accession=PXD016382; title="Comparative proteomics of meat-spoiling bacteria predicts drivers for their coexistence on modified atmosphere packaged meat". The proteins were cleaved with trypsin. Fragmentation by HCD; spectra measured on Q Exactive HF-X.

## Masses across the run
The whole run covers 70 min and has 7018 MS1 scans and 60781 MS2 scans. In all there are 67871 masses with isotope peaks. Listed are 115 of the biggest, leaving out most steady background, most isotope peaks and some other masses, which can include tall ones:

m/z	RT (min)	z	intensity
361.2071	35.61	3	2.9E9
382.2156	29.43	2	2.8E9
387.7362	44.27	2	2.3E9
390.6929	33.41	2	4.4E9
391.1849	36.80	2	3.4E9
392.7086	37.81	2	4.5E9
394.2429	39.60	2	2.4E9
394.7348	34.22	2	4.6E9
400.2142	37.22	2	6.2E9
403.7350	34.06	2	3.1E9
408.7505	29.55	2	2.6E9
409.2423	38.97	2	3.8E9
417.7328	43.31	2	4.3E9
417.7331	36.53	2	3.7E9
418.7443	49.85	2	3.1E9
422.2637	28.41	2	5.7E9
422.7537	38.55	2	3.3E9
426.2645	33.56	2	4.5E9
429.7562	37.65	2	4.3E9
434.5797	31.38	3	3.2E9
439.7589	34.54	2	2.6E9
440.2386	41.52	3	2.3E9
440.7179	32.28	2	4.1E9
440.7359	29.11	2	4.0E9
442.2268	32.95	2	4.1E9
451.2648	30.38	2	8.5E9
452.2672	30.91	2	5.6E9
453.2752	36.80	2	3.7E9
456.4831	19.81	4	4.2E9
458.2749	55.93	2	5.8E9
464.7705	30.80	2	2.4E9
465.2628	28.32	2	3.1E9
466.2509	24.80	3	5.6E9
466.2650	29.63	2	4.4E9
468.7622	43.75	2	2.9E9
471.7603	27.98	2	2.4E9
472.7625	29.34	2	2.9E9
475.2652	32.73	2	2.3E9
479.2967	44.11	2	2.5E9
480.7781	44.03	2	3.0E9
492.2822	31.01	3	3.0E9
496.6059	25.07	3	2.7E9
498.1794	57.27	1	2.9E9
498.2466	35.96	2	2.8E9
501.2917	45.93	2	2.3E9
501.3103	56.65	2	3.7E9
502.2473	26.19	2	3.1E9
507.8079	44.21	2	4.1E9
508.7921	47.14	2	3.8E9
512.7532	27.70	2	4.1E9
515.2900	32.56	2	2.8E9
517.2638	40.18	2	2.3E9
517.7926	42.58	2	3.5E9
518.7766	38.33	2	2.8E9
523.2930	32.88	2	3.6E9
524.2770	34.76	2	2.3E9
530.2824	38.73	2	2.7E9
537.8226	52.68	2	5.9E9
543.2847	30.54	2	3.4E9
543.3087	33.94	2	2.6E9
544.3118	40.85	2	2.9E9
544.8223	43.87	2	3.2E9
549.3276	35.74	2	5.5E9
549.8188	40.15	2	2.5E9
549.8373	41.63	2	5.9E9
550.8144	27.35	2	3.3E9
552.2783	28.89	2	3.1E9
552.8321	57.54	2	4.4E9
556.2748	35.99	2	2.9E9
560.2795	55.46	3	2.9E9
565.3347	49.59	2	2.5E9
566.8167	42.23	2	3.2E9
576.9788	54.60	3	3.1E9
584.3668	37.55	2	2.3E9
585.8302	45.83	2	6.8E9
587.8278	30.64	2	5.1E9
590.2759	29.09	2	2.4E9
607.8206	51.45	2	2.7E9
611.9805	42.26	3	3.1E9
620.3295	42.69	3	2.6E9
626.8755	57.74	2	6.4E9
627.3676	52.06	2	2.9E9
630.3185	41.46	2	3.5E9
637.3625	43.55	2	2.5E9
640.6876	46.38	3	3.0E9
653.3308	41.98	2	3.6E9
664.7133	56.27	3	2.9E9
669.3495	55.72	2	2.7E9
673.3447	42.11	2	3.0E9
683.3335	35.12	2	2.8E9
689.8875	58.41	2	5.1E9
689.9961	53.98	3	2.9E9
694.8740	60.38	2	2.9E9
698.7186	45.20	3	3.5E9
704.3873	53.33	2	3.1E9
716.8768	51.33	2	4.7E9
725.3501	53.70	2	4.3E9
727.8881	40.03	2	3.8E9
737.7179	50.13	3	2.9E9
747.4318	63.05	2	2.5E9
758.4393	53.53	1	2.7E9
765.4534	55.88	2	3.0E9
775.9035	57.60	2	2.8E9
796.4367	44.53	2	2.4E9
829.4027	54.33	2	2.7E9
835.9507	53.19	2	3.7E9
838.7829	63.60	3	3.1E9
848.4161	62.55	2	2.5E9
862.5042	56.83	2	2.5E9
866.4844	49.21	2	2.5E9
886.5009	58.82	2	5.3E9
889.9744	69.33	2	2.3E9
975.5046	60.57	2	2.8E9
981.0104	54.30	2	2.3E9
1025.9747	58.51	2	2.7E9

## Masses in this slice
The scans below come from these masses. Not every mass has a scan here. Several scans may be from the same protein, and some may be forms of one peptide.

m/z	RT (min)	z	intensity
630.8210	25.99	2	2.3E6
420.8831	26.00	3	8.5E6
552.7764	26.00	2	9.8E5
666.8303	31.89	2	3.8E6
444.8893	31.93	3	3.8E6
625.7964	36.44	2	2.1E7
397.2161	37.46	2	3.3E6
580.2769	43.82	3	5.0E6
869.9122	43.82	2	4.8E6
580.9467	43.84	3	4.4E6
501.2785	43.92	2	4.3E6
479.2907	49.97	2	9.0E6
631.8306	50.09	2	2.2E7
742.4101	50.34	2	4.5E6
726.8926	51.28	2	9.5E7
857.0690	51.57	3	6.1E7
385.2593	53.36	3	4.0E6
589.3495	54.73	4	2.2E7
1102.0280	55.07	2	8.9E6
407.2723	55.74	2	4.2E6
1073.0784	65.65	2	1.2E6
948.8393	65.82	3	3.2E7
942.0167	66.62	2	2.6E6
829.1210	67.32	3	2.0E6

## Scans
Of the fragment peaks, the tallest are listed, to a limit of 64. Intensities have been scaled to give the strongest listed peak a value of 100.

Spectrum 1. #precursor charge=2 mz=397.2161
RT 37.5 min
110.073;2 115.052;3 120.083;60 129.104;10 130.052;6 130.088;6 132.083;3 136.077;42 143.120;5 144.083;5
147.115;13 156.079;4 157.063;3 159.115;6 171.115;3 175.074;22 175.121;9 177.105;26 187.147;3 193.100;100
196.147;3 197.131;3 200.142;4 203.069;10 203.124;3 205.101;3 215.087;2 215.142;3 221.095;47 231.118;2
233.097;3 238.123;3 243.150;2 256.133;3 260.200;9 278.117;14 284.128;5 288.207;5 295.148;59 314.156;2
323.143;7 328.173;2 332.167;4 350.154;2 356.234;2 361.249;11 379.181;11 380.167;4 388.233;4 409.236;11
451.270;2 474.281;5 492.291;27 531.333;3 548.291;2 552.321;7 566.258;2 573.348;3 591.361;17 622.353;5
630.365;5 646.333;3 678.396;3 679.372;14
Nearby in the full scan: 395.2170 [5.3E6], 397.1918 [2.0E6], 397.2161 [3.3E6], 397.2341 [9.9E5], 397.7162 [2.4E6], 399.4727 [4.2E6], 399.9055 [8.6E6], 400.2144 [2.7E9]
Proposed peptide: DSVMTLK
Estimated confidence: 0.99
Competing matches: nothing close
Fragment assignments: 492.291 -> y4 | 175.074 -> a2 | 591.361 -> y5 | 147.115 -> y1 | 361.249 -> y3 | 129.104 -> y1-H2O | 203.069 -> b2 | 260.200 -> y2 | 130.088 -> y1-NH3 | 284.128 -> b3-H2O | 474.281 -> y4-H2O | 573.348 -> y5-H2O | 678.396 -> y6

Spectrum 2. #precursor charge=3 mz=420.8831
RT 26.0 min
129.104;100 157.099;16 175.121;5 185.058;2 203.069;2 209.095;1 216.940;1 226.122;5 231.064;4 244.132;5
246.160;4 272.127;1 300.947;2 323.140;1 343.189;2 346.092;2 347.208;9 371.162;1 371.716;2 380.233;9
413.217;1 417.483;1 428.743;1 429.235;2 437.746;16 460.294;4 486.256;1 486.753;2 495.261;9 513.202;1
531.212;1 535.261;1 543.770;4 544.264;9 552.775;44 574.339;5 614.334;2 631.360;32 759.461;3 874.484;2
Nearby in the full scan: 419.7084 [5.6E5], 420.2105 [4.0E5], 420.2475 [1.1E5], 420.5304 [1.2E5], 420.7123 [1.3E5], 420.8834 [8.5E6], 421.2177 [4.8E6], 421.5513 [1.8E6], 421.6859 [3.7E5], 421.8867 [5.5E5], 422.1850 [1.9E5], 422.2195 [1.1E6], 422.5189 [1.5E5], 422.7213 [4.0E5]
Proposed peptide: GVDDDKGNLTAR
Estimated confidence: 0.99
Competing matches: nothing close
Fragment assignments: 129.104 -> a2 | 552.775 -> y10 2+ | 631.360 -> y6 | 157.099 -> b2 | 437.746 -> y8 2+ | 380.233 -> y7 2+ | 347.208 -> y3 | 544.264 -> y10-NH3 2+ | 495.261 -> y9 2+ | 574.339 -> y5 | 244.132 -> a3 | 175.121 -> y1 | 543.770 -> y10-H2O 2+ | 460.294 -> y4 | 231.064 -> DD internal | 246.160 -> y2 | 759.461 -> y7 | 203.069 -> DD-CO internal | 429.235 -> y8-NH3 2+ | 346.092 -> DDD internal | 371.716 -> y7-NH3 2+ | 874.484 -> y8 | 614.334 -> y6-NH3 | 486.753 -> y9-H2O 2+ M+1 | 486.256 -> y9-H2O 2+ | 428.743 -> y8-H2O 2+ | 272.127 -> b3

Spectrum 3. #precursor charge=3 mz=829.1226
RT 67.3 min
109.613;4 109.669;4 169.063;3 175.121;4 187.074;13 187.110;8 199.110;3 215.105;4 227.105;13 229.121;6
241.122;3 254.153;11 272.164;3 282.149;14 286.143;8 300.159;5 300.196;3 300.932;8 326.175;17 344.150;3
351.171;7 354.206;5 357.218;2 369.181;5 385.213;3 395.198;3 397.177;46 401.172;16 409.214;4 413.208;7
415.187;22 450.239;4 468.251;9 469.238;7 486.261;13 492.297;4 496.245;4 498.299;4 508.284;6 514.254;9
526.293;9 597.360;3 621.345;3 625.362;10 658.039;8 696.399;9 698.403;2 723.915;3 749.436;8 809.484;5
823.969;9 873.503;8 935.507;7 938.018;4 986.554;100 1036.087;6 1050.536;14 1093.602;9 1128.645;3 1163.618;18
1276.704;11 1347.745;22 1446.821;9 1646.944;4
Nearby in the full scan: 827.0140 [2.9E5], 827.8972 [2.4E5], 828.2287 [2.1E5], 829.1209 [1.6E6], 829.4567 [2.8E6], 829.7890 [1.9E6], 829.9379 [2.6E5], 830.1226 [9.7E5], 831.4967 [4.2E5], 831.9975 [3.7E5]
Proposed peptide: EGIDVPEVSLVAILDADKEGFLR
Estimated confidence: 0.99
Competing matches: nothing close
Fragment assignments: 986.554 -> y18 2+ | 397.177 -> b4-H2O | 415.187 -> b4 | 1347.745 -> y12 | 1163.618 -> y10 | 326.175 -> VPE internal | 1050.536 -> y9 | 282.149 -> b3-H2O | 486.261 -> a5 | 227.105 -> PE internal | 187.074 -> b2 | 1276.704 -> y11 | 625.362 -> PEVSLV internal | 468.251 -> y8 2+ | 526.293 -> PEVSL internal | 1446.821 -> y13 | 823.969 -> y15 2+ | 1093.602 -> y20 2+ | 514.254 -> b5 | 749.436 -> y6 | 286.143 -> GID internal | 187.110 -> VS internal | 873.503 -> y16 2+ | 935.507 -> y8 | 413.208 -> PEVS internal | 229.121 -> ID internal | 1036.087 -> y19 2+ | 300.159 -> b3 | 496.245 -> b5-H2O | 215.105 -> DV internal | 938.018 -> y17 2+ | 492.297 -> y4 | 175.121 -> y1 | 1646.944 -> y15 | 169.063 -> b2-H2O | 199.110 -> PE-CO internal | 272.164 -> a3 | 723.915 -> y13 2+ | 385.213 -> GIDV internal | 621.345 -> y5 | 300.196 -> VSL internal

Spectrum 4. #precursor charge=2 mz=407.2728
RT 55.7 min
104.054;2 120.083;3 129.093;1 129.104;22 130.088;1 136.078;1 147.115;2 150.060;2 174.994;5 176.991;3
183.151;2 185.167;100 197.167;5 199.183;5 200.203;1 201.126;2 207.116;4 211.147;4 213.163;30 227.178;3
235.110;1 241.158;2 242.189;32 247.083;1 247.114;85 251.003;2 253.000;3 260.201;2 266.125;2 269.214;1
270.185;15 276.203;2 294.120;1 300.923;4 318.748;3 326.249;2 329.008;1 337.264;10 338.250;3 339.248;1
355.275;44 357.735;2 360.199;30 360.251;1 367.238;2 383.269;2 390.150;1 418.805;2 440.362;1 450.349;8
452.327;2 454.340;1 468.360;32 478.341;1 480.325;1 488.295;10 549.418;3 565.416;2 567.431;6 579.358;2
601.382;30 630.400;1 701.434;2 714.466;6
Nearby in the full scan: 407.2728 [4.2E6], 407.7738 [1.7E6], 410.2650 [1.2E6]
Proposed peptide: VLLKLPM
Estimated confidence: 0.99
Competing matches: nothing close
Fragment assignments: 185.167 -> a2 | 247.114 -> y2 | 355.275 -> LLK internal | 468.360 -> LLKL internal | 242.189 -> LK internal | 601.382 -> y5 | 360.199 -> y3 | 213.163 -> b2 | 488.295 -> y4 | 714.466 -> y6 | 567.431 -> b5 | 199.183 -> LL-CO internal | 211.147 -> LP internal | 227.178 -> LL internal | 549.418 -> b5-H2O | 150.060 -> y1 | 452.327 -> LKLP internal | 104.054 -> Imm-M | 357.735 -> y6 2+ | 183.151 -> LP-CO internal | 326.249 -> b3 | 454.340 -> b4

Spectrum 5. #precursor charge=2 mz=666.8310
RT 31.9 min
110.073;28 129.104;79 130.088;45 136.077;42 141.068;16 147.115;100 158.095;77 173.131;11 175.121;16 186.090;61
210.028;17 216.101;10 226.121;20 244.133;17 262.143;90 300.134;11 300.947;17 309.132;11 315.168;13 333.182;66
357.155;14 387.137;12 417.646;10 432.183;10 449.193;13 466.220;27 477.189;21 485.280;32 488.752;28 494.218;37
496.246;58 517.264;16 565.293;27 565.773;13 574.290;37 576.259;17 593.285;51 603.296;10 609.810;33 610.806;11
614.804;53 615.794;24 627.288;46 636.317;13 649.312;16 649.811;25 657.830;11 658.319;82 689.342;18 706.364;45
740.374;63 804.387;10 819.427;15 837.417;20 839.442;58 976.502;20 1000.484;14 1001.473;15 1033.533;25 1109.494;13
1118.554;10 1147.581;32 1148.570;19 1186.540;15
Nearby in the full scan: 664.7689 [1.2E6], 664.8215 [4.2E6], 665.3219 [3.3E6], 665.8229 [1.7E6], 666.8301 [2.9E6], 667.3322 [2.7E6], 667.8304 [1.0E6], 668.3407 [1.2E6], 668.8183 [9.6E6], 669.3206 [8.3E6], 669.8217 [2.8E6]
Proposed peptide: NANGHVIMYADK
Estimated confidence: 0.99
Competing matches: nothing close
Fragment assignments: 147.115 -> y1 | 262.143 -> y2 | 658.319 -> precursor-NH3 2+ | 129.104 -> y1-H2O | 158.095 -> a2 | 333.182 -> y3 | 740.374 -> y6 | 186.090 -> b2 | 839.442 -> y7 | 496.246 -> y4 | 593.285 -> b6 | 627.288 -> y5 | 130.088 -> y1-NH3 | 706.364 -> b7 | 136.077 -> Imm-Y | 574.290 -> y10 2+ | 494.218 -> b5 | 609.810 -> y11 2+ | 1147.581 -> y10 | 110.073 -> Imm-H | 488.752 -> y8 2+ | 565.293 -> y10-H2O 2+ | 466.220 -> a5 | 1033.533 -> y9 | 477.189 -> b5-NH3 | 837.417 -> b8 | 976.502 -> y8 | 689.342 -> b7-NH3 | 244.133 -> y2-H2O | 576.259 -> b6-NH3 | 517.264 -> y9 2+ | 1186.540 -> b11 | 1000.484 -> b9 | 357.155 -> b4 | 565.773 -> y10-NH3 2+ | 315.168 -> y3-H2O | 309.132 -> NGH internal | 300.134 -> b3 | 657.830 -> precursor-H2O 2+

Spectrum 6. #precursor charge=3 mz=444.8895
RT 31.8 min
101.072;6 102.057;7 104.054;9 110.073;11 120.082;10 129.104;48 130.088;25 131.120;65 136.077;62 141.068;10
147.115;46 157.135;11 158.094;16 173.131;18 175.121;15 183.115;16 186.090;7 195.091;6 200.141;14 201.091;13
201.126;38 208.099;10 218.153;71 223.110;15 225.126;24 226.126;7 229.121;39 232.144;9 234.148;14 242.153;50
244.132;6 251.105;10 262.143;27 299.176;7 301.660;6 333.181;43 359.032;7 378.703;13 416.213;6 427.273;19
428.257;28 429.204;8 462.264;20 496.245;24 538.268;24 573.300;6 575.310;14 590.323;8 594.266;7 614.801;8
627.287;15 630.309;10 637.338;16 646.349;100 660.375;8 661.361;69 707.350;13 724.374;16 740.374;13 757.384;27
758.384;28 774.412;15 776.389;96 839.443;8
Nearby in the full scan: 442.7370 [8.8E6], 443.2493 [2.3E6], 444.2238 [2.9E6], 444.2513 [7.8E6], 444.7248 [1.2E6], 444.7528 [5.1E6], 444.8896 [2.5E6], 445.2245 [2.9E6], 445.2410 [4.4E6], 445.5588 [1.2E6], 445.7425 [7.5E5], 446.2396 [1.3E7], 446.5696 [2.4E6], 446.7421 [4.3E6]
Same neutral mass as scan 5, at another charge and at about the same time. Shared peaks include scan 5's b2, y1, y2, y3, y4, y5, y6 and y7.
Proposed peptide: NANGHVIMYADK
Estimated confidence: 0.99
Competing matches: nothing close
Fragment assignments: 136.077 -> Imm-Y | 129.104 -> y1-H2O | 147.115 -> y1 | 333.181 -> y3 | 262.143 -> y2 | 130.088 -> y1-NH3 | 496.245 -> y4 | 158.094 -> a2 | 627.287 -> y5 | 740.374 -> y6 | 110.073 -> Imm-H | 104.054 -> Imm-M | 839.443 -> y7 | 186.090 -> b2 | 244.132 -> y2-H2O

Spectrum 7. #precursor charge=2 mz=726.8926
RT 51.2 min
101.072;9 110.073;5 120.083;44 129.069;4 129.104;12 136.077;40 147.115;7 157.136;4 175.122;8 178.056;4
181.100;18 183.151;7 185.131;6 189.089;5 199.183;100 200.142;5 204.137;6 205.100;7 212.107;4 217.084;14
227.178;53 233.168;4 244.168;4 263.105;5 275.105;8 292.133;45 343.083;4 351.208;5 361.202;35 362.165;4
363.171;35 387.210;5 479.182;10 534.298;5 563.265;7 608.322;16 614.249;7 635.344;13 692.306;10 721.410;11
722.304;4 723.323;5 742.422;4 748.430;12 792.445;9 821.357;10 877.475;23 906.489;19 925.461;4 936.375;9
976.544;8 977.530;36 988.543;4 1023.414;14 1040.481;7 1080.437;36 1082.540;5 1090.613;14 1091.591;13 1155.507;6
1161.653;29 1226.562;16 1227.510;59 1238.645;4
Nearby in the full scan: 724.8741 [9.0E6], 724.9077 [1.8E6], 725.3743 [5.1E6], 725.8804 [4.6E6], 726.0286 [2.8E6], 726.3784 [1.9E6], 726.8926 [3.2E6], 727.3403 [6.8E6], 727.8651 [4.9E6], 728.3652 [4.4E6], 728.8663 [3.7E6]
Proposed peptide: YQAIANAISAQFR
Estimated confidence: 0.99
Competing matches: nothing close
Fragment assignments: 292.133 -> b2 | 120.083 -> Imm-F | 136.077 -> Imm-Y | 977.530 -> y9 | 363.171 -> b3 | 1161.653 -> y11 | 906.489 -> y8 | 608.322 -> y5 | 1090.613 -> y10 | 721.410 -> y6 | 101.072 -> Imm-Q | 792.445 -> y7 | 275.105 -> b2-NH3 | 175.122 -> y1
Probable co-eluting peptide: TDFDVELTSAGTAK [z=2] - 147.115 -> y1 | 217.084 -> b2 | 479.182 -> b4 | 534.298 -> y6 | 635.344 -> y7 | 748.430 -> y8 | 877.475 -> y9 | 976.544 -> y10 | 1238.645 -> y12

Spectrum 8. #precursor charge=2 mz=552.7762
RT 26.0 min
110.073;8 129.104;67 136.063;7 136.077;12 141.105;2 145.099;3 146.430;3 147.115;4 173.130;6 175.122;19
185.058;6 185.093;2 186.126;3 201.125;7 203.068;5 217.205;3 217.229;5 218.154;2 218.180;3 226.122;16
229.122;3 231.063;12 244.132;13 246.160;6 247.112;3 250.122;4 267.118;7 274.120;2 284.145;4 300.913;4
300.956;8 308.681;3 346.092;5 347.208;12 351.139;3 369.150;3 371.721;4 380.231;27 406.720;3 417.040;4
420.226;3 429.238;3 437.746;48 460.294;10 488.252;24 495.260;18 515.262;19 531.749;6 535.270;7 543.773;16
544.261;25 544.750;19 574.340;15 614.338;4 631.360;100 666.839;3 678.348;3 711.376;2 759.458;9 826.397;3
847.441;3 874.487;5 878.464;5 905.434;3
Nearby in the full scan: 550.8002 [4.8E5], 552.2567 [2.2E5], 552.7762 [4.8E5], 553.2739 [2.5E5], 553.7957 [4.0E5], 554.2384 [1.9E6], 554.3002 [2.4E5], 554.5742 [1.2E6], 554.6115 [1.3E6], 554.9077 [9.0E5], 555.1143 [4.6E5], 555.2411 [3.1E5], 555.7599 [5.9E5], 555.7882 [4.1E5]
Against scan 2, this peptide measures about 156.09 Da lighter. The two peak together, so the shorter may have broken off the longer in the ion source. Shared peaks include scan 2's y4, y5, y6, y7, y7 2+, y8, y8 2+ and y9 2+.
Proposed peptide: DDDKGNLTAR
Estimated confidence: 0.99
Competing matches: nothing close
Fragment assignments: 631.360 -> y6 | 437.746 -> y8 2+ | 380.231 -> y7 2+ | 544.261 -> precursor-NH3 2+ | 175.122 -> y1 | 495.260 -> y9 2+ | 543.773 -> precursor-H2O 2+ | 574.340 -> y5 | 244.132 -> DK internal | 231.063 -> b2 | 347.208 -> y3 | 460.294 -> y4 | 759.458 -> y7 | 246.160 -> y2 | 203.068 -> a2 | 874.487 -> y8 | 346.092 -> b3 | 614.338 -> y6-NH3 | 371.721 -> y7-NH3 2+ | 186.126 -> KG internal

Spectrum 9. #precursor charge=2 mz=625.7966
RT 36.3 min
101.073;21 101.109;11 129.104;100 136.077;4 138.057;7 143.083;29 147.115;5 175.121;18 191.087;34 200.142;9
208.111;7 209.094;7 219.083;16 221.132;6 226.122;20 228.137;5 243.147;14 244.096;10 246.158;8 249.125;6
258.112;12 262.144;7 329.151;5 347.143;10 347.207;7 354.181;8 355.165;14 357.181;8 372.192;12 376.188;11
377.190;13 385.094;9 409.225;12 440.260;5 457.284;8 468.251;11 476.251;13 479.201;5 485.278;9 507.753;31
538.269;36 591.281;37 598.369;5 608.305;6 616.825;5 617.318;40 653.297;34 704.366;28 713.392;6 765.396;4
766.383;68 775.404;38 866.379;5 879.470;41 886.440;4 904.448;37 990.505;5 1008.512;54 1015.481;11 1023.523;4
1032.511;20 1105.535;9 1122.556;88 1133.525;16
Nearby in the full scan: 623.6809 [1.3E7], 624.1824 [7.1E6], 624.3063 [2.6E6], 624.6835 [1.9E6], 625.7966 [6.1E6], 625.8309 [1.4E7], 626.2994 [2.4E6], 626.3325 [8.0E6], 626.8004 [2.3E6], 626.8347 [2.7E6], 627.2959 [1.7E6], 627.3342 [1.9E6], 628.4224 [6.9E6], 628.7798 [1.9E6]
Proposed peptide: SMQEAIDETAR
Estimated confidence: 0.99
Competing matches: nothing close
Fragment assignments: 775.404 -> y7 | 904.448 -> y8 | 591.281 -> y5 | 191.087 -> a2 | 507.753 -> y9-H2O 2+ | 704.366 -> y6 | 101.073 -> Imm-Q | 1032.511 -> y9 | 175.121 -> y1 | 219.083 -> b2 | 476.251 -> y4 | 1015.481 -> y9-NH3 | 347.143 -> b3 | 246.158 -> y2 | 347.207 -> y3 | 329.151 -> QEA internal | 886.440 -> y8-H2O

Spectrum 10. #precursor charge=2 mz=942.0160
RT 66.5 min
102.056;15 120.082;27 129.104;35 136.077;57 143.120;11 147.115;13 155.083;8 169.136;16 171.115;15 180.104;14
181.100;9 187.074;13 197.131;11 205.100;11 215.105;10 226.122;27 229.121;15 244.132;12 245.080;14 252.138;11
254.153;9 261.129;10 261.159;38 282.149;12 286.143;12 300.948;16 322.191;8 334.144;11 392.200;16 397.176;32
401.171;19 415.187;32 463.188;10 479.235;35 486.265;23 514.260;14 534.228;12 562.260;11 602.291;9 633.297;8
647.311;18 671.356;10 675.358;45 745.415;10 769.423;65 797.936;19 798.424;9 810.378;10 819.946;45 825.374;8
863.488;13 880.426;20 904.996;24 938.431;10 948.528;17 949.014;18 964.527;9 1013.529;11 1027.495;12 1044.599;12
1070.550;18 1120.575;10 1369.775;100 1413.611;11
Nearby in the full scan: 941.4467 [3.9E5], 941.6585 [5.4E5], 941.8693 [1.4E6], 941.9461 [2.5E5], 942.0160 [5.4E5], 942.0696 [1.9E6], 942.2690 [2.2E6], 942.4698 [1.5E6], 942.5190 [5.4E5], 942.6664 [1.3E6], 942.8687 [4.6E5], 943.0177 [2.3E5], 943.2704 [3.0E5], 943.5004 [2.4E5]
Against scan 3, this peptide measures about 602.33 Da lighter. Shared peaks include scan 3's b2, b4 and b5. Moved by the same mass: that scan's y12 to 745.415 (y7 here), y15 to 1044.599 (y10 here).
Proposed peptide: EGIDVPEVSLVAILDADK
Estimated confidence: 0.90
Competing matches: nothing close
Fragment assignments: 1369.775 -> y13 | 129.104 -> y1-H2O | 415.187 -> b4 | 397.176 -> b4-H2O | 486.265 -> a5 | 102.056 -> a1 | 514.260 -> b5 | 147.115 -> y1 | 187.074 -> b2 | 282.149 -> b3-H2O | 1044.599 -> y10 | 244.132 -> y2-H2O | 286.143 -> GID internal | 745.415 -> y7

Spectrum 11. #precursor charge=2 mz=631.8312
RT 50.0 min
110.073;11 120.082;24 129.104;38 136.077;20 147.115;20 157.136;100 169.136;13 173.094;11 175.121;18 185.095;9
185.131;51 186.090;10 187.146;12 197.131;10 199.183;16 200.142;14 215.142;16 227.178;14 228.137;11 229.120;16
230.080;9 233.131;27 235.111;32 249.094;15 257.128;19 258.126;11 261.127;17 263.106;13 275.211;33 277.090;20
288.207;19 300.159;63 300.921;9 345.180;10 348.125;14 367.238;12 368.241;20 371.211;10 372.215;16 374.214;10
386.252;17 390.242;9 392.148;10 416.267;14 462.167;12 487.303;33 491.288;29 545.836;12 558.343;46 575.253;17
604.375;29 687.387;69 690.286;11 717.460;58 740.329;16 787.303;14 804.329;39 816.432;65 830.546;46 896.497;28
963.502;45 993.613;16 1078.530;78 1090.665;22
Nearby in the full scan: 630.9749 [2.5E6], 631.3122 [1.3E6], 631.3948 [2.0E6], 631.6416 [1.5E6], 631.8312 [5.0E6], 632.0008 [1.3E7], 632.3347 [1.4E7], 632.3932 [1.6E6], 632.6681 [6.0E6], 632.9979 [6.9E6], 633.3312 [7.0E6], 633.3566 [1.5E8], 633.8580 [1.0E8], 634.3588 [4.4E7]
Proposed peptide: ALDFEEAAQLR
Estimated confidence: 0.99
Competing matches: nothing close
Fragment assignments: 157.136 -> a2 | 1078.530 -> y9 | 687.387 -> y6 | 816.432 -> y7 | 300.159 -> b3 | 185.131 -> b2 | 558.343 -> y5 | 963.502 -> y8 | 487.303 -> y4 | 235.111 -> DF-CO internal | 120.082 -> Imm-F | 288.207 -> y2 | 175.121 -> y1 | 229.120 -> LD internal | 416.267 -> y3 | 263.106 -> DF internal | 392.148 -> DFE internal
Probable co-eluting peptide: M(ox)EANLDNPYILITDKK [z=3] - 147.115 -> y1 | 275.211 -> y2 | 277.090 -> b2 | 348.125 -> b3 | 390.242 -> y3 | 491.288 -> y4 | 575.253 -> b5 | 604.375 -> y5 | 690.286 -> b6 | 717.460 -> y6 | 804.329 -> b7 | 830.546 -> y7 | 993.613 -> y8 | 1090.665 -> y9

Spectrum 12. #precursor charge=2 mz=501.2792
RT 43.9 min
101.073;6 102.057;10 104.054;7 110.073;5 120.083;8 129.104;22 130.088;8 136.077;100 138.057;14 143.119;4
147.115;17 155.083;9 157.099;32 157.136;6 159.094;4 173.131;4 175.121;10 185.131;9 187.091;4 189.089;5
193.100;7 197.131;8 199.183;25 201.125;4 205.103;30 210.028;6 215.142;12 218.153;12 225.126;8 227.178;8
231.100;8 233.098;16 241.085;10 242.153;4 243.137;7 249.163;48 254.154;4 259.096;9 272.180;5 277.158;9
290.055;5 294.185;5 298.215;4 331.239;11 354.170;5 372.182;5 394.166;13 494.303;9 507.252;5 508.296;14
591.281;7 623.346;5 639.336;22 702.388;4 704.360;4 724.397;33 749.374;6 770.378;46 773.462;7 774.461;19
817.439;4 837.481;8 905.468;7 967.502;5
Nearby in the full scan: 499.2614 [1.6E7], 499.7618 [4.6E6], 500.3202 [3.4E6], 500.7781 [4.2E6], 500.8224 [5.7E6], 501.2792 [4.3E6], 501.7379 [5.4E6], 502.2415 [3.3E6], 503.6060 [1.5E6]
Proposed peptide: YLTEYLAK picked at isotope +1
Estimated confidence: 0.99
Competing matches: nothing close
Fragment assignments: 136.077 -> Imm-Y | 249.163 -> a2 | 724.397 -> y6 | 129.104 -> y1-H2O | 147.115 -> y1 | 394.166 -> TEY internal | 218.153 -> y2 | 331.239 -> y3 | 102.057 -> Imm-E | 277.158 -> b2 | 494.303 -> y4 | 130.088 -> y1-NH3 | 837.481 -> y7 | 507.252 -> b4 | 623.346 -> y5 | 201.125 -> y2-NH3

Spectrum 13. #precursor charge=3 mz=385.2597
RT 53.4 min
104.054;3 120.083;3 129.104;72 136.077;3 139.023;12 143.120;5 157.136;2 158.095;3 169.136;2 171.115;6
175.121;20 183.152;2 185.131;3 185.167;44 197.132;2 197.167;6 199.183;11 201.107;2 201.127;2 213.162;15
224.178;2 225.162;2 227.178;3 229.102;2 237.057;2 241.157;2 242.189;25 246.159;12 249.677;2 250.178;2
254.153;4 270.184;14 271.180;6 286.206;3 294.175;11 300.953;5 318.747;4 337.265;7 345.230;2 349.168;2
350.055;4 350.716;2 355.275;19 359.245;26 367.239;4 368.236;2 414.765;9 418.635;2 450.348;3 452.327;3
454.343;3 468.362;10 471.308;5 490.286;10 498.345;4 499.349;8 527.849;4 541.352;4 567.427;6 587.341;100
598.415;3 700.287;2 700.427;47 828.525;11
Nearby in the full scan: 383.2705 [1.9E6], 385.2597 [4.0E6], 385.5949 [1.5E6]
Against scan 4, this peptide measures about 340.23 Da heavier. The peaks in common include that scan's b2, b4 and b5. Moved by the same mass, divided by the ion's charge: that scan's y1 to 490.286 (y4 here), y2 to 587.341 (y5 here), y3 to 700.427 (y6 here), y4 to 828.525 (y7 here), y6 2+ to 527.849 (y9 2+ here).
Proposed peptide: VLLKLPMIAR
Estimated confidence: 0.99
Competing matches: nothing close
Fragment assignments: 587.341 -> y5 | 700.427 -> y6 | 185.167 -> a2 | 359.245 -> y3 | 242.189 -> LK internal | 175.121 -> y1 | 355.275 -> LLK internal | 213.162 -> b2 | 246.159 -> y2 | 828.525 -> y7 | 199.183 -> LL-CO internal | 294.175 -> y5 2+ | 490.286 -> y4 | 468.362 -> LLKL internal | 414.765 -> y7 2+ | 567.427 -> b5 | 471.308 -> y8 2+ | 527.849 -> y9 2+ | 227.178 -> LL internal | 452.327 -> LKLP internal | 185.131 -> IA internal | 104.054 -> Imm-M | 454.343 -> b4 | 158.095 -> y1-NH3 | 350.716 -> y6 2+ | 229.102 -> PM internal | 157.136 -> IA-CO internal | 201.107 -> PM-CO internal

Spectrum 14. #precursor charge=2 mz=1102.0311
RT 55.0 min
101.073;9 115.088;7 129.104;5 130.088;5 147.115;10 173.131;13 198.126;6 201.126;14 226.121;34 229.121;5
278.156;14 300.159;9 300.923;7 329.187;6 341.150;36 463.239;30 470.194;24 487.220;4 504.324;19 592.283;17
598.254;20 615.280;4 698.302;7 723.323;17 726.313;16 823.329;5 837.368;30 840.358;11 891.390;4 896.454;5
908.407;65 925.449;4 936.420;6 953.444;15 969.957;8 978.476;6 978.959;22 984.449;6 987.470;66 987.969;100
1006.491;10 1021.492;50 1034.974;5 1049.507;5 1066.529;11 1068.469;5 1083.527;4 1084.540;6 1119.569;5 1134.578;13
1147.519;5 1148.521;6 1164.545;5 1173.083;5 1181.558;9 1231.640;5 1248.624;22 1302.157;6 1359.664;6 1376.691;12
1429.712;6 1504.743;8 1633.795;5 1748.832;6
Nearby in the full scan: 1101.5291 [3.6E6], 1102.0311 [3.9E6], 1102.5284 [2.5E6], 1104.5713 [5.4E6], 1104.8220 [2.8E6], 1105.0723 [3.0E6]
Proposed peptide: DLPQDEQQNIIANMEGQMK picked at isotope +1
Estimated confidence: 0.99
Competing matches: nothing close
Fragment assignments: 987.969 -> y17 2+ M+1 | 987.470 -> y17 2+ | 908.407 -> y8 | 1021.492 -> y9 | 341.150 -> PQD internal | 226.121 -> PQ internal | 837.368 -> y7 | 463.239 -> y4 | 470.194 -> PQDE internal | 1248.624 -> y11 | 978.959 -> y17-NH3 2+ | 598.254 -> PQDEQ internal | 723.323 -> y6 | 592.283 -> y5 | 726.313 -> PQDEQQ internal | 201.126 -> a2 | 278.156 -> y2 | 1134.578 -> y10 | 1376.691 -> y12 | 147.115 -> y1 | 1181.558 -> b10 | 101.073 -> Imm-Q | 1504.743 -> y13 | 698.302 -> b6 | 936.420 -> b8-H2O | 198.126 -> PQ-CO internal | 1359.664 -> y12-NH3 | 129.104 -> y1-H2O | 1633.795 -> y14 | 1068.469 -> b9 | 229.121 -> b2 | 130.088 -> y1-NH3

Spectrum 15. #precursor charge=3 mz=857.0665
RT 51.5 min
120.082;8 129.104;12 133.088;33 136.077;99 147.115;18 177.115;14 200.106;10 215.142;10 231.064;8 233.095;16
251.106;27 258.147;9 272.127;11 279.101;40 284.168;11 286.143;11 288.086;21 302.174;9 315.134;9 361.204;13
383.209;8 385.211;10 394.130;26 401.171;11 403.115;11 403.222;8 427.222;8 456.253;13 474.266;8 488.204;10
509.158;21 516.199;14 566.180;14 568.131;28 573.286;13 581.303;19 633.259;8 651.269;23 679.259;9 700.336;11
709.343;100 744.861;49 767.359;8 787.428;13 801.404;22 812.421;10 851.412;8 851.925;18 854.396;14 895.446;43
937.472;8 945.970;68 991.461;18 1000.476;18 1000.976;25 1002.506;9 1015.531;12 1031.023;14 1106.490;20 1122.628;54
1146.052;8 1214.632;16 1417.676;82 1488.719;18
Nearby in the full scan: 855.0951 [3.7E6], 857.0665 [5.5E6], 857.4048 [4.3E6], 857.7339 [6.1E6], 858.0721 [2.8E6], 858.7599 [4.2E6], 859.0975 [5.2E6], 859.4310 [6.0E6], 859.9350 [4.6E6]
Proposed peptide: YDDDGLTSTLAPTIDHSADFSAEK
Estimated confidence: 0.99
Competing matches: nothing close
Fragment assignments: 709.343 -> y13 2+ | 136.077 -> Imm-Y | 1417.676 -> y13 | 945.970 -> y18 2+ | 744.861 -> y14 2+ | 895.446 -> y17 2+ | 279.101 -> b2 | 251.106 -> a2 | 394.130 -> b3 | 801.404 -> y15 2+ | 509.158 -> b4 | 288.086 -> DDG internal | 1106.490 -> y10 | 581.303 -> y5 | 851.925 -> y16 2+ | 991.461 -> y9 | 1488.719 -> y14 | 147.115 -> y1 | 566.180 -> b5 | 854.396 -> y8 | 1031.023 -> y20 2+ | 129.104 -> y1-H2O | 286.143 -> DGL internal | 401.171 -> DDGL internal | 403.115 -> DDDG internal | 700.336 -> y13-H2O 2+ | 215.142 -> LT internal | 1002.506 -> y19 2+ | 258.147 -> y2-H2O | 302.174 -> LTS internal | 120.082 -> Imm-F | 427.222 -> PTID internal | 1146.052 -> y22 2+ | 403.222 -> LTST internal | 231.064 -> DD internal

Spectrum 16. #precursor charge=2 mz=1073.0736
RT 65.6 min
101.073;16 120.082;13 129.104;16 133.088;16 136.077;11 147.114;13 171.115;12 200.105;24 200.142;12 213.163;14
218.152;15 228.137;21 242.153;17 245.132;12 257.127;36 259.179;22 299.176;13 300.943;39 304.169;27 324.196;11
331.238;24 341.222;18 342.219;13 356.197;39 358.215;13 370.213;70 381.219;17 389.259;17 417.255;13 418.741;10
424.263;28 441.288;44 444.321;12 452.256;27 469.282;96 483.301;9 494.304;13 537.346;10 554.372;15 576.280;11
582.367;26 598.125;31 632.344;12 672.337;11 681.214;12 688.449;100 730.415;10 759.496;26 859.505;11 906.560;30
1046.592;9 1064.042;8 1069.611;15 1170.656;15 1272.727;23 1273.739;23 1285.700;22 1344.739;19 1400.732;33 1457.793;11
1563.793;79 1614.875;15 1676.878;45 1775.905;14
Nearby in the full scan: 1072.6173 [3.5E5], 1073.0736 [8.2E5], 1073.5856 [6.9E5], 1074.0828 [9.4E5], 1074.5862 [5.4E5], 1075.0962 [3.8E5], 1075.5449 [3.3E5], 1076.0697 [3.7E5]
Proposed peptide: LGAQVIYDDTYFAPFILAK
Estimated confidence: 0.90
Competing matches: nothing close
Fragment assignments: 688.449 -> y6 | 469.282 -> b5 | 1563.793 -> y13 | 370.213 -> b4 | 1676.878 -> y14 | 441.288 -> a5 | 356.197 -> GAQV internal | 257.127 -> GAQ internal | 1400.732 -> y12 | 906.560 -> y8 | 452.256 -> b5-NH3 | 582.367 -> b6 | 200.105 -> AQ internal | 331.238 -> y3 | 1285.700 -> y11 | 228.137 -> QV internal | 341.222 -> QVI internal | 242.153 -> b3 | 129.104 -> y1-H2O | 101.073 -> Imm-Q | 554.372 -> a6 | 218.152 -> y2 | 1069.611 -> y9 | 213.163 -> VI internal | 342.219 -> a4 | 299.176 -> AQV internal | 358.215 -> PFI internal | 120.082 -> Imm-F | 147.114 -> y1 | 200.142 -> y2-H2O | 171.115 -> b2 | 245.132 -> PF internal | 444.321 -> y4 | 136.077 -> Imm-Y

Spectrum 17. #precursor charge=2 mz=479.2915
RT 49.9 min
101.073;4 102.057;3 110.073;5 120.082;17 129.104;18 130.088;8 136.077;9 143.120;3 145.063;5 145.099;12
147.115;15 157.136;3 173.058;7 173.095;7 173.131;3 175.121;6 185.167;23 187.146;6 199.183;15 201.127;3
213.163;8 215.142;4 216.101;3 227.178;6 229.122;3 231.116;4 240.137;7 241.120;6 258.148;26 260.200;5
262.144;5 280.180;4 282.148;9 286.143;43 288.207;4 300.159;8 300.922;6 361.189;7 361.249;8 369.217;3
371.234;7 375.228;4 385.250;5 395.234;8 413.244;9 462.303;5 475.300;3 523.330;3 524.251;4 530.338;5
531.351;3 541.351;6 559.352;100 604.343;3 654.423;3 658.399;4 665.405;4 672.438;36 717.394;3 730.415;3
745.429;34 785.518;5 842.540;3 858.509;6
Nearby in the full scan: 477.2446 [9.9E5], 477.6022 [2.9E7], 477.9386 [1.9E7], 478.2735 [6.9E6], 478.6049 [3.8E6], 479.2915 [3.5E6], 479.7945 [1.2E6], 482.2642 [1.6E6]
Proposed peptide: N(deam)GIIPTTIK
Estimated confidence: 0.99
Competing matches: nothing close
Fragment assignments: 559.352 -> y5 | 286.143 -> b3 | 672.438 -> y6 | 258.148 -> a3 | 129.104 -> y1-H2O | 199.183 -> II-CO internal | 147.115 -> y1 | 413.244 -> IPTT internal | 282.148 -> PTT-H2O internal | 361.249 -> y3 | 130.088 -> y1-NH3 | 300.159 -> PTT internal | 173.058 -> b2 | 187.146 -> TI-CO internal | 227.178 -> II internal | 260.200 -> y2 | 785.518 -> y7 | 462.303 -> y4 | 145.063 -> a2 | 215.142 -> TI internal | 280.180 -> y5 2+ | 842.540 -> y8 | 654.423 -> y6-H2O

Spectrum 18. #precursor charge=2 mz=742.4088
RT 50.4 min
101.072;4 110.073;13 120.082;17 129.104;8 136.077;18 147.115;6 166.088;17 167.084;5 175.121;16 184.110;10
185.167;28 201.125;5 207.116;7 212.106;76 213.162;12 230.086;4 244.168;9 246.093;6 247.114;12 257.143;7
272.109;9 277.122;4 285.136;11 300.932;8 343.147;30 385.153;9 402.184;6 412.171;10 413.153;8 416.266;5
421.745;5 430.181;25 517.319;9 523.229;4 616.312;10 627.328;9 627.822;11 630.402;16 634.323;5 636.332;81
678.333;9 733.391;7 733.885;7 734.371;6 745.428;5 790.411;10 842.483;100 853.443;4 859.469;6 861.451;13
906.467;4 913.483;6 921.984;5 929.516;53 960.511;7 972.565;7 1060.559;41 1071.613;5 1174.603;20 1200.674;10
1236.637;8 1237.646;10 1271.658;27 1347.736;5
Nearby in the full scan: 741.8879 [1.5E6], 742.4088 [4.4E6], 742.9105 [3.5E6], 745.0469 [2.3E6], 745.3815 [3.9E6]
Proposed peptide: LVPNMSPDLTLQR
Estimated confidence: 0.99
Competing matches: nothing close
Fragment assignments: 842.483 -> y7 | 636.332 -> y11 2+ | 212.106 -> PN internal | 929.516 -> y8 | 1060.559 -> y9 | 343.147 -> PNM internal | 185.167 -> a2 | 1271.658 -> y11 | 430.181 -> PNMS internal | 1174.603 -> y10 | 175.121 -> y1 | 630.402 -> y5 | 213.162 -> b2 | 627.822 -> y11-NH3 2+ | 184.110 -> PN-CO internal | 517.319 -> y4 | 627.328 -> y11-H2O 2+ | 246.093 -> NM internal | 421.745 -> y7 2+ | 416.266 -> y3 | 745.428 -> y6 | 101.072 -> Imm-Q
Probable co-eluting peptide: HFEVISIENLQR [z=2] - 285.136 -> b2 | 859.469 -> y7 | 972.565 -> y8 | 1200.674 -> y10 | 1347.736 -> y11

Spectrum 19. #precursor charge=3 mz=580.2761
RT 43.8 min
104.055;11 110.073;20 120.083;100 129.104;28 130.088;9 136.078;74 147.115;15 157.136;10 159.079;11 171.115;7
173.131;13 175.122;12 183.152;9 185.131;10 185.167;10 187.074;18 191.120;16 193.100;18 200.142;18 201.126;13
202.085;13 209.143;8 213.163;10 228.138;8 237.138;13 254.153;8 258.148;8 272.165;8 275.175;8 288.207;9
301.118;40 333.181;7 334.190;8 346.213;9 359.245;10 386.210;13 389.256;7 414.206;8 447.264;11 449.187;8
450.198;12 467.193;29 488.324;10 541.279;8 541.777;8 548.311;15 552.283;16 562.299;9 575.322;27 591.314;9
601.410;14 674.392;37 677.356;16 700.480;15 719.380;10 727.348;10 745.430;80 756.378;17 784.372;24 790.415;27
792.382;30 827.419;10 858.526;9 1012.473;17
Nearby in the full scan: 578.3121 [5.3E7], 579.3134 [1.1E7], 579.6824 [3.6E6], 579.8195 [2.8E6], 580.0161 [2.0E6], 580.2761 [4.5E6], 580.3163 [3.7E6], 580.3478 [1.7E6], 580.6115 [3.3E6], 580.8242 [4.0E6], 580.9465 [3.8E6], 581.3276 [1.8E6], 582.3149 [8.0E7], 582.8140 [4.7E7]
Proposed peptide: HVDDIFGYDETTAQK
Estimated confidence: 0.99
Competing matches: nothing close
Fragment assignments: 120.083 -> Imm-F | 136.078 -> Imm-Y | 792.382 -> y7 | 467.193 -> b4 | 129.104 -> y1-H2O | 784.372 -> b7 | 110.073 -> Imm-H | 1012.473 -> y9 | 756.378 -> a7 | 677.356 -> y6 | 147.115 -> y1 | 548.311 -> y5 | 237.138 -> b2 | 447.264 -> y4 | 727.348 -> b6 | 346.213 -> y3 | 130.088 -> y1-NH3 | 449.187 -> b4-H2O | 275.175 -> y2 | 258.148 -> y2-NH3 | 209.143 -> a2
Probable co-eluting peptide: GENIAVTDALR [z=2] - 175.122 -> y1 | 187.074 -> b2 | 288.207 -> y2 | 301.118 -> b3 | 359.245 -> y3 | 414.206 -> b4 | 575.322 -> y5 | 674.392 -> y6 | 745.430 -> y7

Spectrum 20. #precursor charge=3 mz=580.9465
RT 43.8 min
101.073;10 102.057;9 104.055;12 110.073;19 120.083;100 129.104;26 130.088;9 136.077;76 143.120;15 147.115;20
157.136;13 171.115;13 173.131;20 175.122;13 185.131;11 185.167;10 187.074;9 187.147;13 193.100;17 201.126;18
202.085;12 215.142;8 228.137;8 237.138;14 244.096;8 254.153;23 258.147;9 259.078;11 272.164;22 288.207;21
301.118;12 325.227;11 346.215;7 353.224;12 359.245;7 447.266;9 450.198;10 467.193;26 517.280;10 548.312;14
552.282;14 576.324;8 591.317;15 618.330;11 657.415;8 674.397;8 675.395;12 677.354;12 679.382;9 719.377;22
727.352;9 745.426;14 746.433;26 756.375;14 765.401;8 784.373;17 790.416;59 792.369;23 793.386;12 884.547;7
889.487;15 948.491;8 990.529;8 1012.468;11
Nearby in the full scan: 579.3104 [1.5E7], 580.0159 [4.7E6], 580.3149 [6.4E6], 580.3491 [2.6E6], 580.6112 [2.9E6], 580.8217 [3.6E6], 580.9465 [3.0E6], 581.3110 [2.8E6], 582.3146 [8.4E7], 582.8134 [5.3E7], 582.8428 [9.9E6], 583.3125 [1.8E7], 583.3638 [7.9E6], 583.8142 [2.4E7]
Proposed peptide: HVDDIFGYDETTAQK picked at isotope +2
Estimated confidence: 0.99
Competing matches: nothing close
Fragment assignments: 120.083 -> Imm-F | 136.077 -> Imm-Y | 129.104 -> y1-H2O | 467.193 -> b4 | 147.115 -> y1 | 110.073 -> Imm-H | 784.373 -> b7 | 756.375 -> a7 | 237.138 -> b2 | 548.312 -> y5 | 677.354 -> y6 | 1012.468 -> y9 | 101.073 -> Imm-Q | 130.088 -> y1-NH3 | 102.057 -> Imm-E | 258.147 -> y2-NH3 | 447.266 -> y4 | 727.352 -> b6 | 346.215 -> y3

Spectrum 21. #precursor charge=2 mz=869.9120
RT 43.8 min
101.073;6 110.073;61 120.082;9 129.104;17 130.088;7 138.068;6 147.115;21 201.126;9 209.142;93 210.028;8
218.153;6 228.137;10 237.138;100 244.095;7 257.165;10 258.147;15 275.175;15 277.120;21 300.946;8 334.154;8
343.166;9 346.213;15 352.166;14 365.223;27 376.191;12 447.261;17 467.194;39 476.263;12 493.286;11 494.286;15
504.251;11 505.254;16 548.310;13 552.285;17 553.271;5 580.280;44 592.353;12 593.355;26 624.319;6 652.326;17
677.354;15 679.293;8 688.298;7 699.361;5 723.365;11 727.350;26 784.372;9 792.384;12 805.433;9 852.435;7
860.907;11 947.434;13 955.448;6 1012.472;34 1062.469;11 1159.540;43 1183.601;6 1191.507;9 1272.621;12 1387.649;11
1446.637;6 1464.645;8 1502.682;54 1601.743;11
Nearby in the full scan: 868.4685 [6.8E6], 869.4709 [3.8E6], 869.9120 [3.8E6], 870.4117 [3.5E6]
Same neutral mass as scan 19, at another charge and at about the same time. Shared peaks include scan 19's y1, y2, y3, y4, y5, y6, y7 and y9.
Proposed peptide: HVDDIFGYDETTAQK
Estimated confidence: 0.99
Competing matches: nothing close
Fragment assignments: 237.138 -> b2 | 209.142 -> a2 | 110.073 -> Imm-H | 1502.682 -> y13 | 580.280 -> b5 | 1159.540 -> y10 | 467.194 -> b4 | 1012.472 -> y9 | 727.350 -> b6 | 147.115 -> y1 | 129.104 -> y1-H2O | 552.285 -> a5 | 447.261 -> y4 | 258.147 -> y2-NH3 | 677.354 -> y6 | 275.175 -> y2 | 346.213 -> y3 | 352.166 -> b3 | 947.434 -> b8 | 548.310 -> y5 | 1272.621 -> y11 | 376.191 -> DIF internal | 792.384 -> y7 | 1601.743 -> y14 | 1062.469 -> b9 | 860.907 -> precursor-H2O 2+ | 1387.649 -> y12 | 257.165 -> y2-H2O | 784.372 -> b7 | 1191.507 -> b10 | 120.082 -> Imm-F | 334.154 -> b3-H2O | 1464.645 -> b13 | 130.088 -> y1-NH3 | 688.298 -> b12-H2O 2+ | 101.073 -> Imm-Q | 1446.637 -> b13-H2O | 955.448 -> y8

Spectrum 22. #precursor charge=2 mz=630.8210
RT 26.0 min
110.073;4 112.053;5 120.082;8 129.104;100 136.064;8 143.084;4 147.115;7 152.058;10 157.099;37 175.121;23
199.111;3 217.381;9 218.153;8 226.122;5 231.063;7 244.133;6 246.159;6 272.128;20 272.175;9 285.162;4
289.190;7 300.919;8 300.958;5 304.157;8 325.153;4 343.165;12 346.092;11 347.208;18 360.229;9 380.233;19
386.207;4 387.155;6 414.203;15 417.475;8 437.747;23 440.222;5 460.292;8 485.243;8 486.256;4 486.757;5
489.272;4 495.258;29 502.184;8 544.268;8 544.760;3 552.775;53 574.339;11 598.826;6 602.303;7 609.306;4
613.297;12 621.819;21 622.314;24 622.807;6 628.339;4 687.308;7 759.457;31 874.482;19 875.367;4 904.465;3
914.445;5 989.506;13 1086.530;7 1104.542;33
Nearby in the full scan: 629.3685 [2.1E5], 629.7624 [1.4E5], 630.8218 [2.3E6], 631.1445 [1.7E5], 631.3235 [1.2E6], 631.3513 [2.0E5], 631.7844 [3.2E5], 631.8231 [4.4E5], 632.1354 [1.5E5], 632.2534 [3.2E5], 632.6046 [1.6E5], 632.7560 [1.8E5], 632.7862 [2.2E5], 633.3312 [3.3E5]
The same neutral mass as scan 2, at another charge and at about the same time. Shared peaks include that scan's y4, y5, y7, y7 2+, y8, y8 2+, y9 2+ and y10 2+.
Proposed peptide: GVDDDKGNLTAR
Estimated confidence: 0.99
Competing matches: nothing close
Fragment assignments: 129.104 -> a2 | 552.775 -> y10 2+ | 157.099 -> b2 | 1104.542 -> y10 | 759.457 -> y7 | 495.258 -> y9 2+ | 622.314 -> precursor-NH3 2+ | 175.121 -> y1 | 437.747 -> y8 2+ | 621.819 -> precursor-H2O 2+ | 272.128 -> b3 | 380.233 -> y7 2+ | 874.482 -> y8 | 347.208 -> y3 | 989.506 -> y9 | 574.339 -> y5 | 346.092 -> DDD internal | 502.184 -> b5 | 460.292 -> y4 | 231.063 -> DD internal | 1086.530 -> y10-H2O | 687.308 -> b7 | 602.303 -> y11 2+ | 244.133 -> a3 | 246.159 -> y2 | 387.155 -> b4 | 486.757 -> y9-H2O 2+ M+1 | 386.207 -> GNLT internal | 285.162 -> GNL internal | 486.256 -> y9-H2O 2+

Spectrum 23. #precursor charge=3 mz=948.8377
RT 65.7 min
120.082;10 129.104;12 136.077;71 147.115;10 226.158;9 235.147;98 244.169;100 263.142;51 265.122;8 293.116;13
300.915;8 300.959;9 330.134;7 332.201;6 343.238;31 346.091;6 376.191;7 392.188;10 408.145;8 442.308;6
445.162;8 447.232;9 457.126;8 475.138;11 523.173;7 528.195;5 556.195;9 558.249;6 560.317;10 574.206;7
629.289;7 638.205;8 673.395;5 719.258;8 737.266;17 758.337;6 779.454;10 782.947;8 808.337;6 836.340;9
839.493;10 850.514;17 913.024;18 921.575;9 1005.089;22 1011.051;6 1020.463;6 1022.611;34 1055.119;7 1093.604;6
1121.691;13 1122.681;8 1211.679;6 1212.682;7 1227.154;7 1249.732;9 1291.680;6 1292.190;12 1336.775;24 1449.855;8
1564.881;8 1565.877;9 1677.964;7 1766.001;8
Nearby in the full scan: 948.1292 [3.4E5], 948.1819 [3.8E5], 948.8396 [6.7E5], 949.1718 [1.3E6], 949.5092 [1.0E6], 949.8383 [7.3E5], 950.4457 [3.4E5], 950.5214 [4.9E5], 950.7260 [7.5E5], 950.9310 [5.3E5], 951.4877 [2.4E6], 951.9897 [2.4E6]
Proposed peptide: VYEDDDVLAFLDISQVTAGHTLVVPK
Estimated confidence: 0.99
Competing matches: nothing close
Fragment assignments: 244.169 -> y2 | 235.147 -> a2 | 136.077 -> Imm-Y | 263.142 -> b2 | 1022.611 -> y10 | 343.238 -> y3 | 1336.775 -> y13 | 1005.089 -> y19 2+ | 913.024 -> y17 2+ | 737.266 -> b6 | 850.514 -> y8 | 1121.691 -> y11 | 293.116 -> YE internal | 1292.190 -> y24 2+ M+1 | 129.104 -> y1-H2O | 475.138 -> EDDD internal | 839.493 -> y16 2+ | 120.082 -> Imm-F | 392.188 -> b3 | 147.115 -> y1 | 836.340 -> b7 | 921.575 -> y9 | 447.232 -> AFLD internal | 226.158 -> y2-H2O | 1565.877 -> y15 M+1 | 1249.732 -> y12 | 782.947 -> y15 2+ | 1564.881 -> y15 | 719.258 -> b6-H2O | 445.162 -> DDDV internal | 265.122 -> YE-CO internal | 408.145 -> YED internal | 1449.855 -> y14 | 376.191 -> FLD internal | 523.173 -> YEDD internal | 330.134 -> DDV internal | 1227.154 -> y23 2+ | 1677.964 -> y16 | 442.308 -> y4 | 346.091 -> DDD internal | 1291.680 -> y24 2+ | 332.201 -> LAF internal | 1020.463 -> b9

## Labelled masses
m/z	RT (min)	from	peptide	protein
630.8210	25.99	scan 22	GVDDDKGNLTAR	Acetylornithine deacetylase/Succinyl-diaminopimelate desuccinylase and related deacylases (A0A9Q3SX20)
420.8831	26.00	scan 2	GVDDDKGNLTAR	Acetylornithine deacetylase/Succinyl-diaminopimelate desuccinylase and related deacylases (A0A9Q3SX20)
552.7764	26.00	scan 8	DDDKGNLTAR	Acetylornithine deacetylase/Succinyl-diaminopimelate desuccinylase and related deacylases (A0A9Q3SX20)
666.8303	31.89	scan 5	NANGHVIMYADK	uvrB
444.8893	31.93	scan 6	NANGHVIMYADK	uvrB
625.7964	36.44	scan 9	SMQEAIDETAR	uvrB
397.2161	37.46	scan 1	DSVMTLK	uvrB
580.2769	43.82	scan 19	HVDDIFGYDETTAQK	HIT family protein (A0ABS7V414)
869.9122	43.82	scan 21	HVDDIFGYDETTAQK	HIT family protein (A0ABS7V414)
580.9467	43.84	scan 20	HVDDIFGYDETTAQK picked at isotope +2	HIT family protein (A0ABS7V414)
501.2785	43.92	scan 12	YLTEYLAK picked at isotope +1	a variant or close relative of Acetylornithine deacetylase/Succinyl-diaminopimelate desuccinylase and related deacylases (A0A9Q3SX20)
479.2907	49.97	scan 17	N(deam)GIIPTTIK	uvrB
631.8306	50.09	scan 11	ALDFEEAAQLR	uvrB
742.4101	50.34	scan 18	LVPNMSPDLTLQR	Acetylornithine deacetylase/Succinyl-diaminopimelate desuccinylase and related deacylases (A0A9Q3SX20)
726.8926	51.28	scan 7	YQAIANAISAQFR	HIT family protein (A0ABS7V414)
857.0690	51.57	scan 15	YDDDGLTSTLAPTIDHSADFSAEK	HIT family protein (A0ABS7V414)
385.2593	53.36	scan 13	VLLKLPMIAR	HIT family protein (A0ABS7V414)
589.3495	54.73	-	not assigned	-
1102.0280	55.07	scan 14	DLPQDEQQNIIANMEGQMK picked at isotope +1	uvrB
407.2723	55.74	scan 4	VLLKLPM	HIT family protein (A0ABS7V414)
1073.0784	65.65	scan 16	LGAQVIYDDTYFAPFILAK	Acetylornithine deacetylase/Succinyl-diaminopimelate desuccinylase and related deacylases (A0A9Q3SX20)
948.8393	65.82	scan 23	VYEDDDVLAFLDISQVTAGHTLVVPK	HIT family protein (A0ABS7V414)
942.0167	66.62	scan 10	EGIDVPEVSLVAILDADK	uvrB
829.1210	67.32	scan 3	EGIDVPEVSLVAILDADKEGFLR	uvrB

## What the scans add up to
- Scans 1, 3, 5, 6, 9, 10, 11, 14 and 17: 8 peptides of UvrABC system protein B (uvrB, A0AB35FXK9). These scans cover residues 514-536, 551-562, 566-576, 588-596, 625-643 and 648-665 of its 668 residues.
- Scans 2, 8, 12, 16, 18 and 22: 5 peptides of Acetylornithine deacetylase/Succinyl-diaminopimelate desuccinylase and related deacylases (C122C_1403, A0A9Q3SX20) or of its close relatives.
- Scans 4, 7, 13, 15, 19, 20, 21 and 23: 6 peptides of HIT family protein (KIJ07_04470, A0ABS7V414). These scans cover residues 17-42, 44-68 and 105-141 of its 143 residues.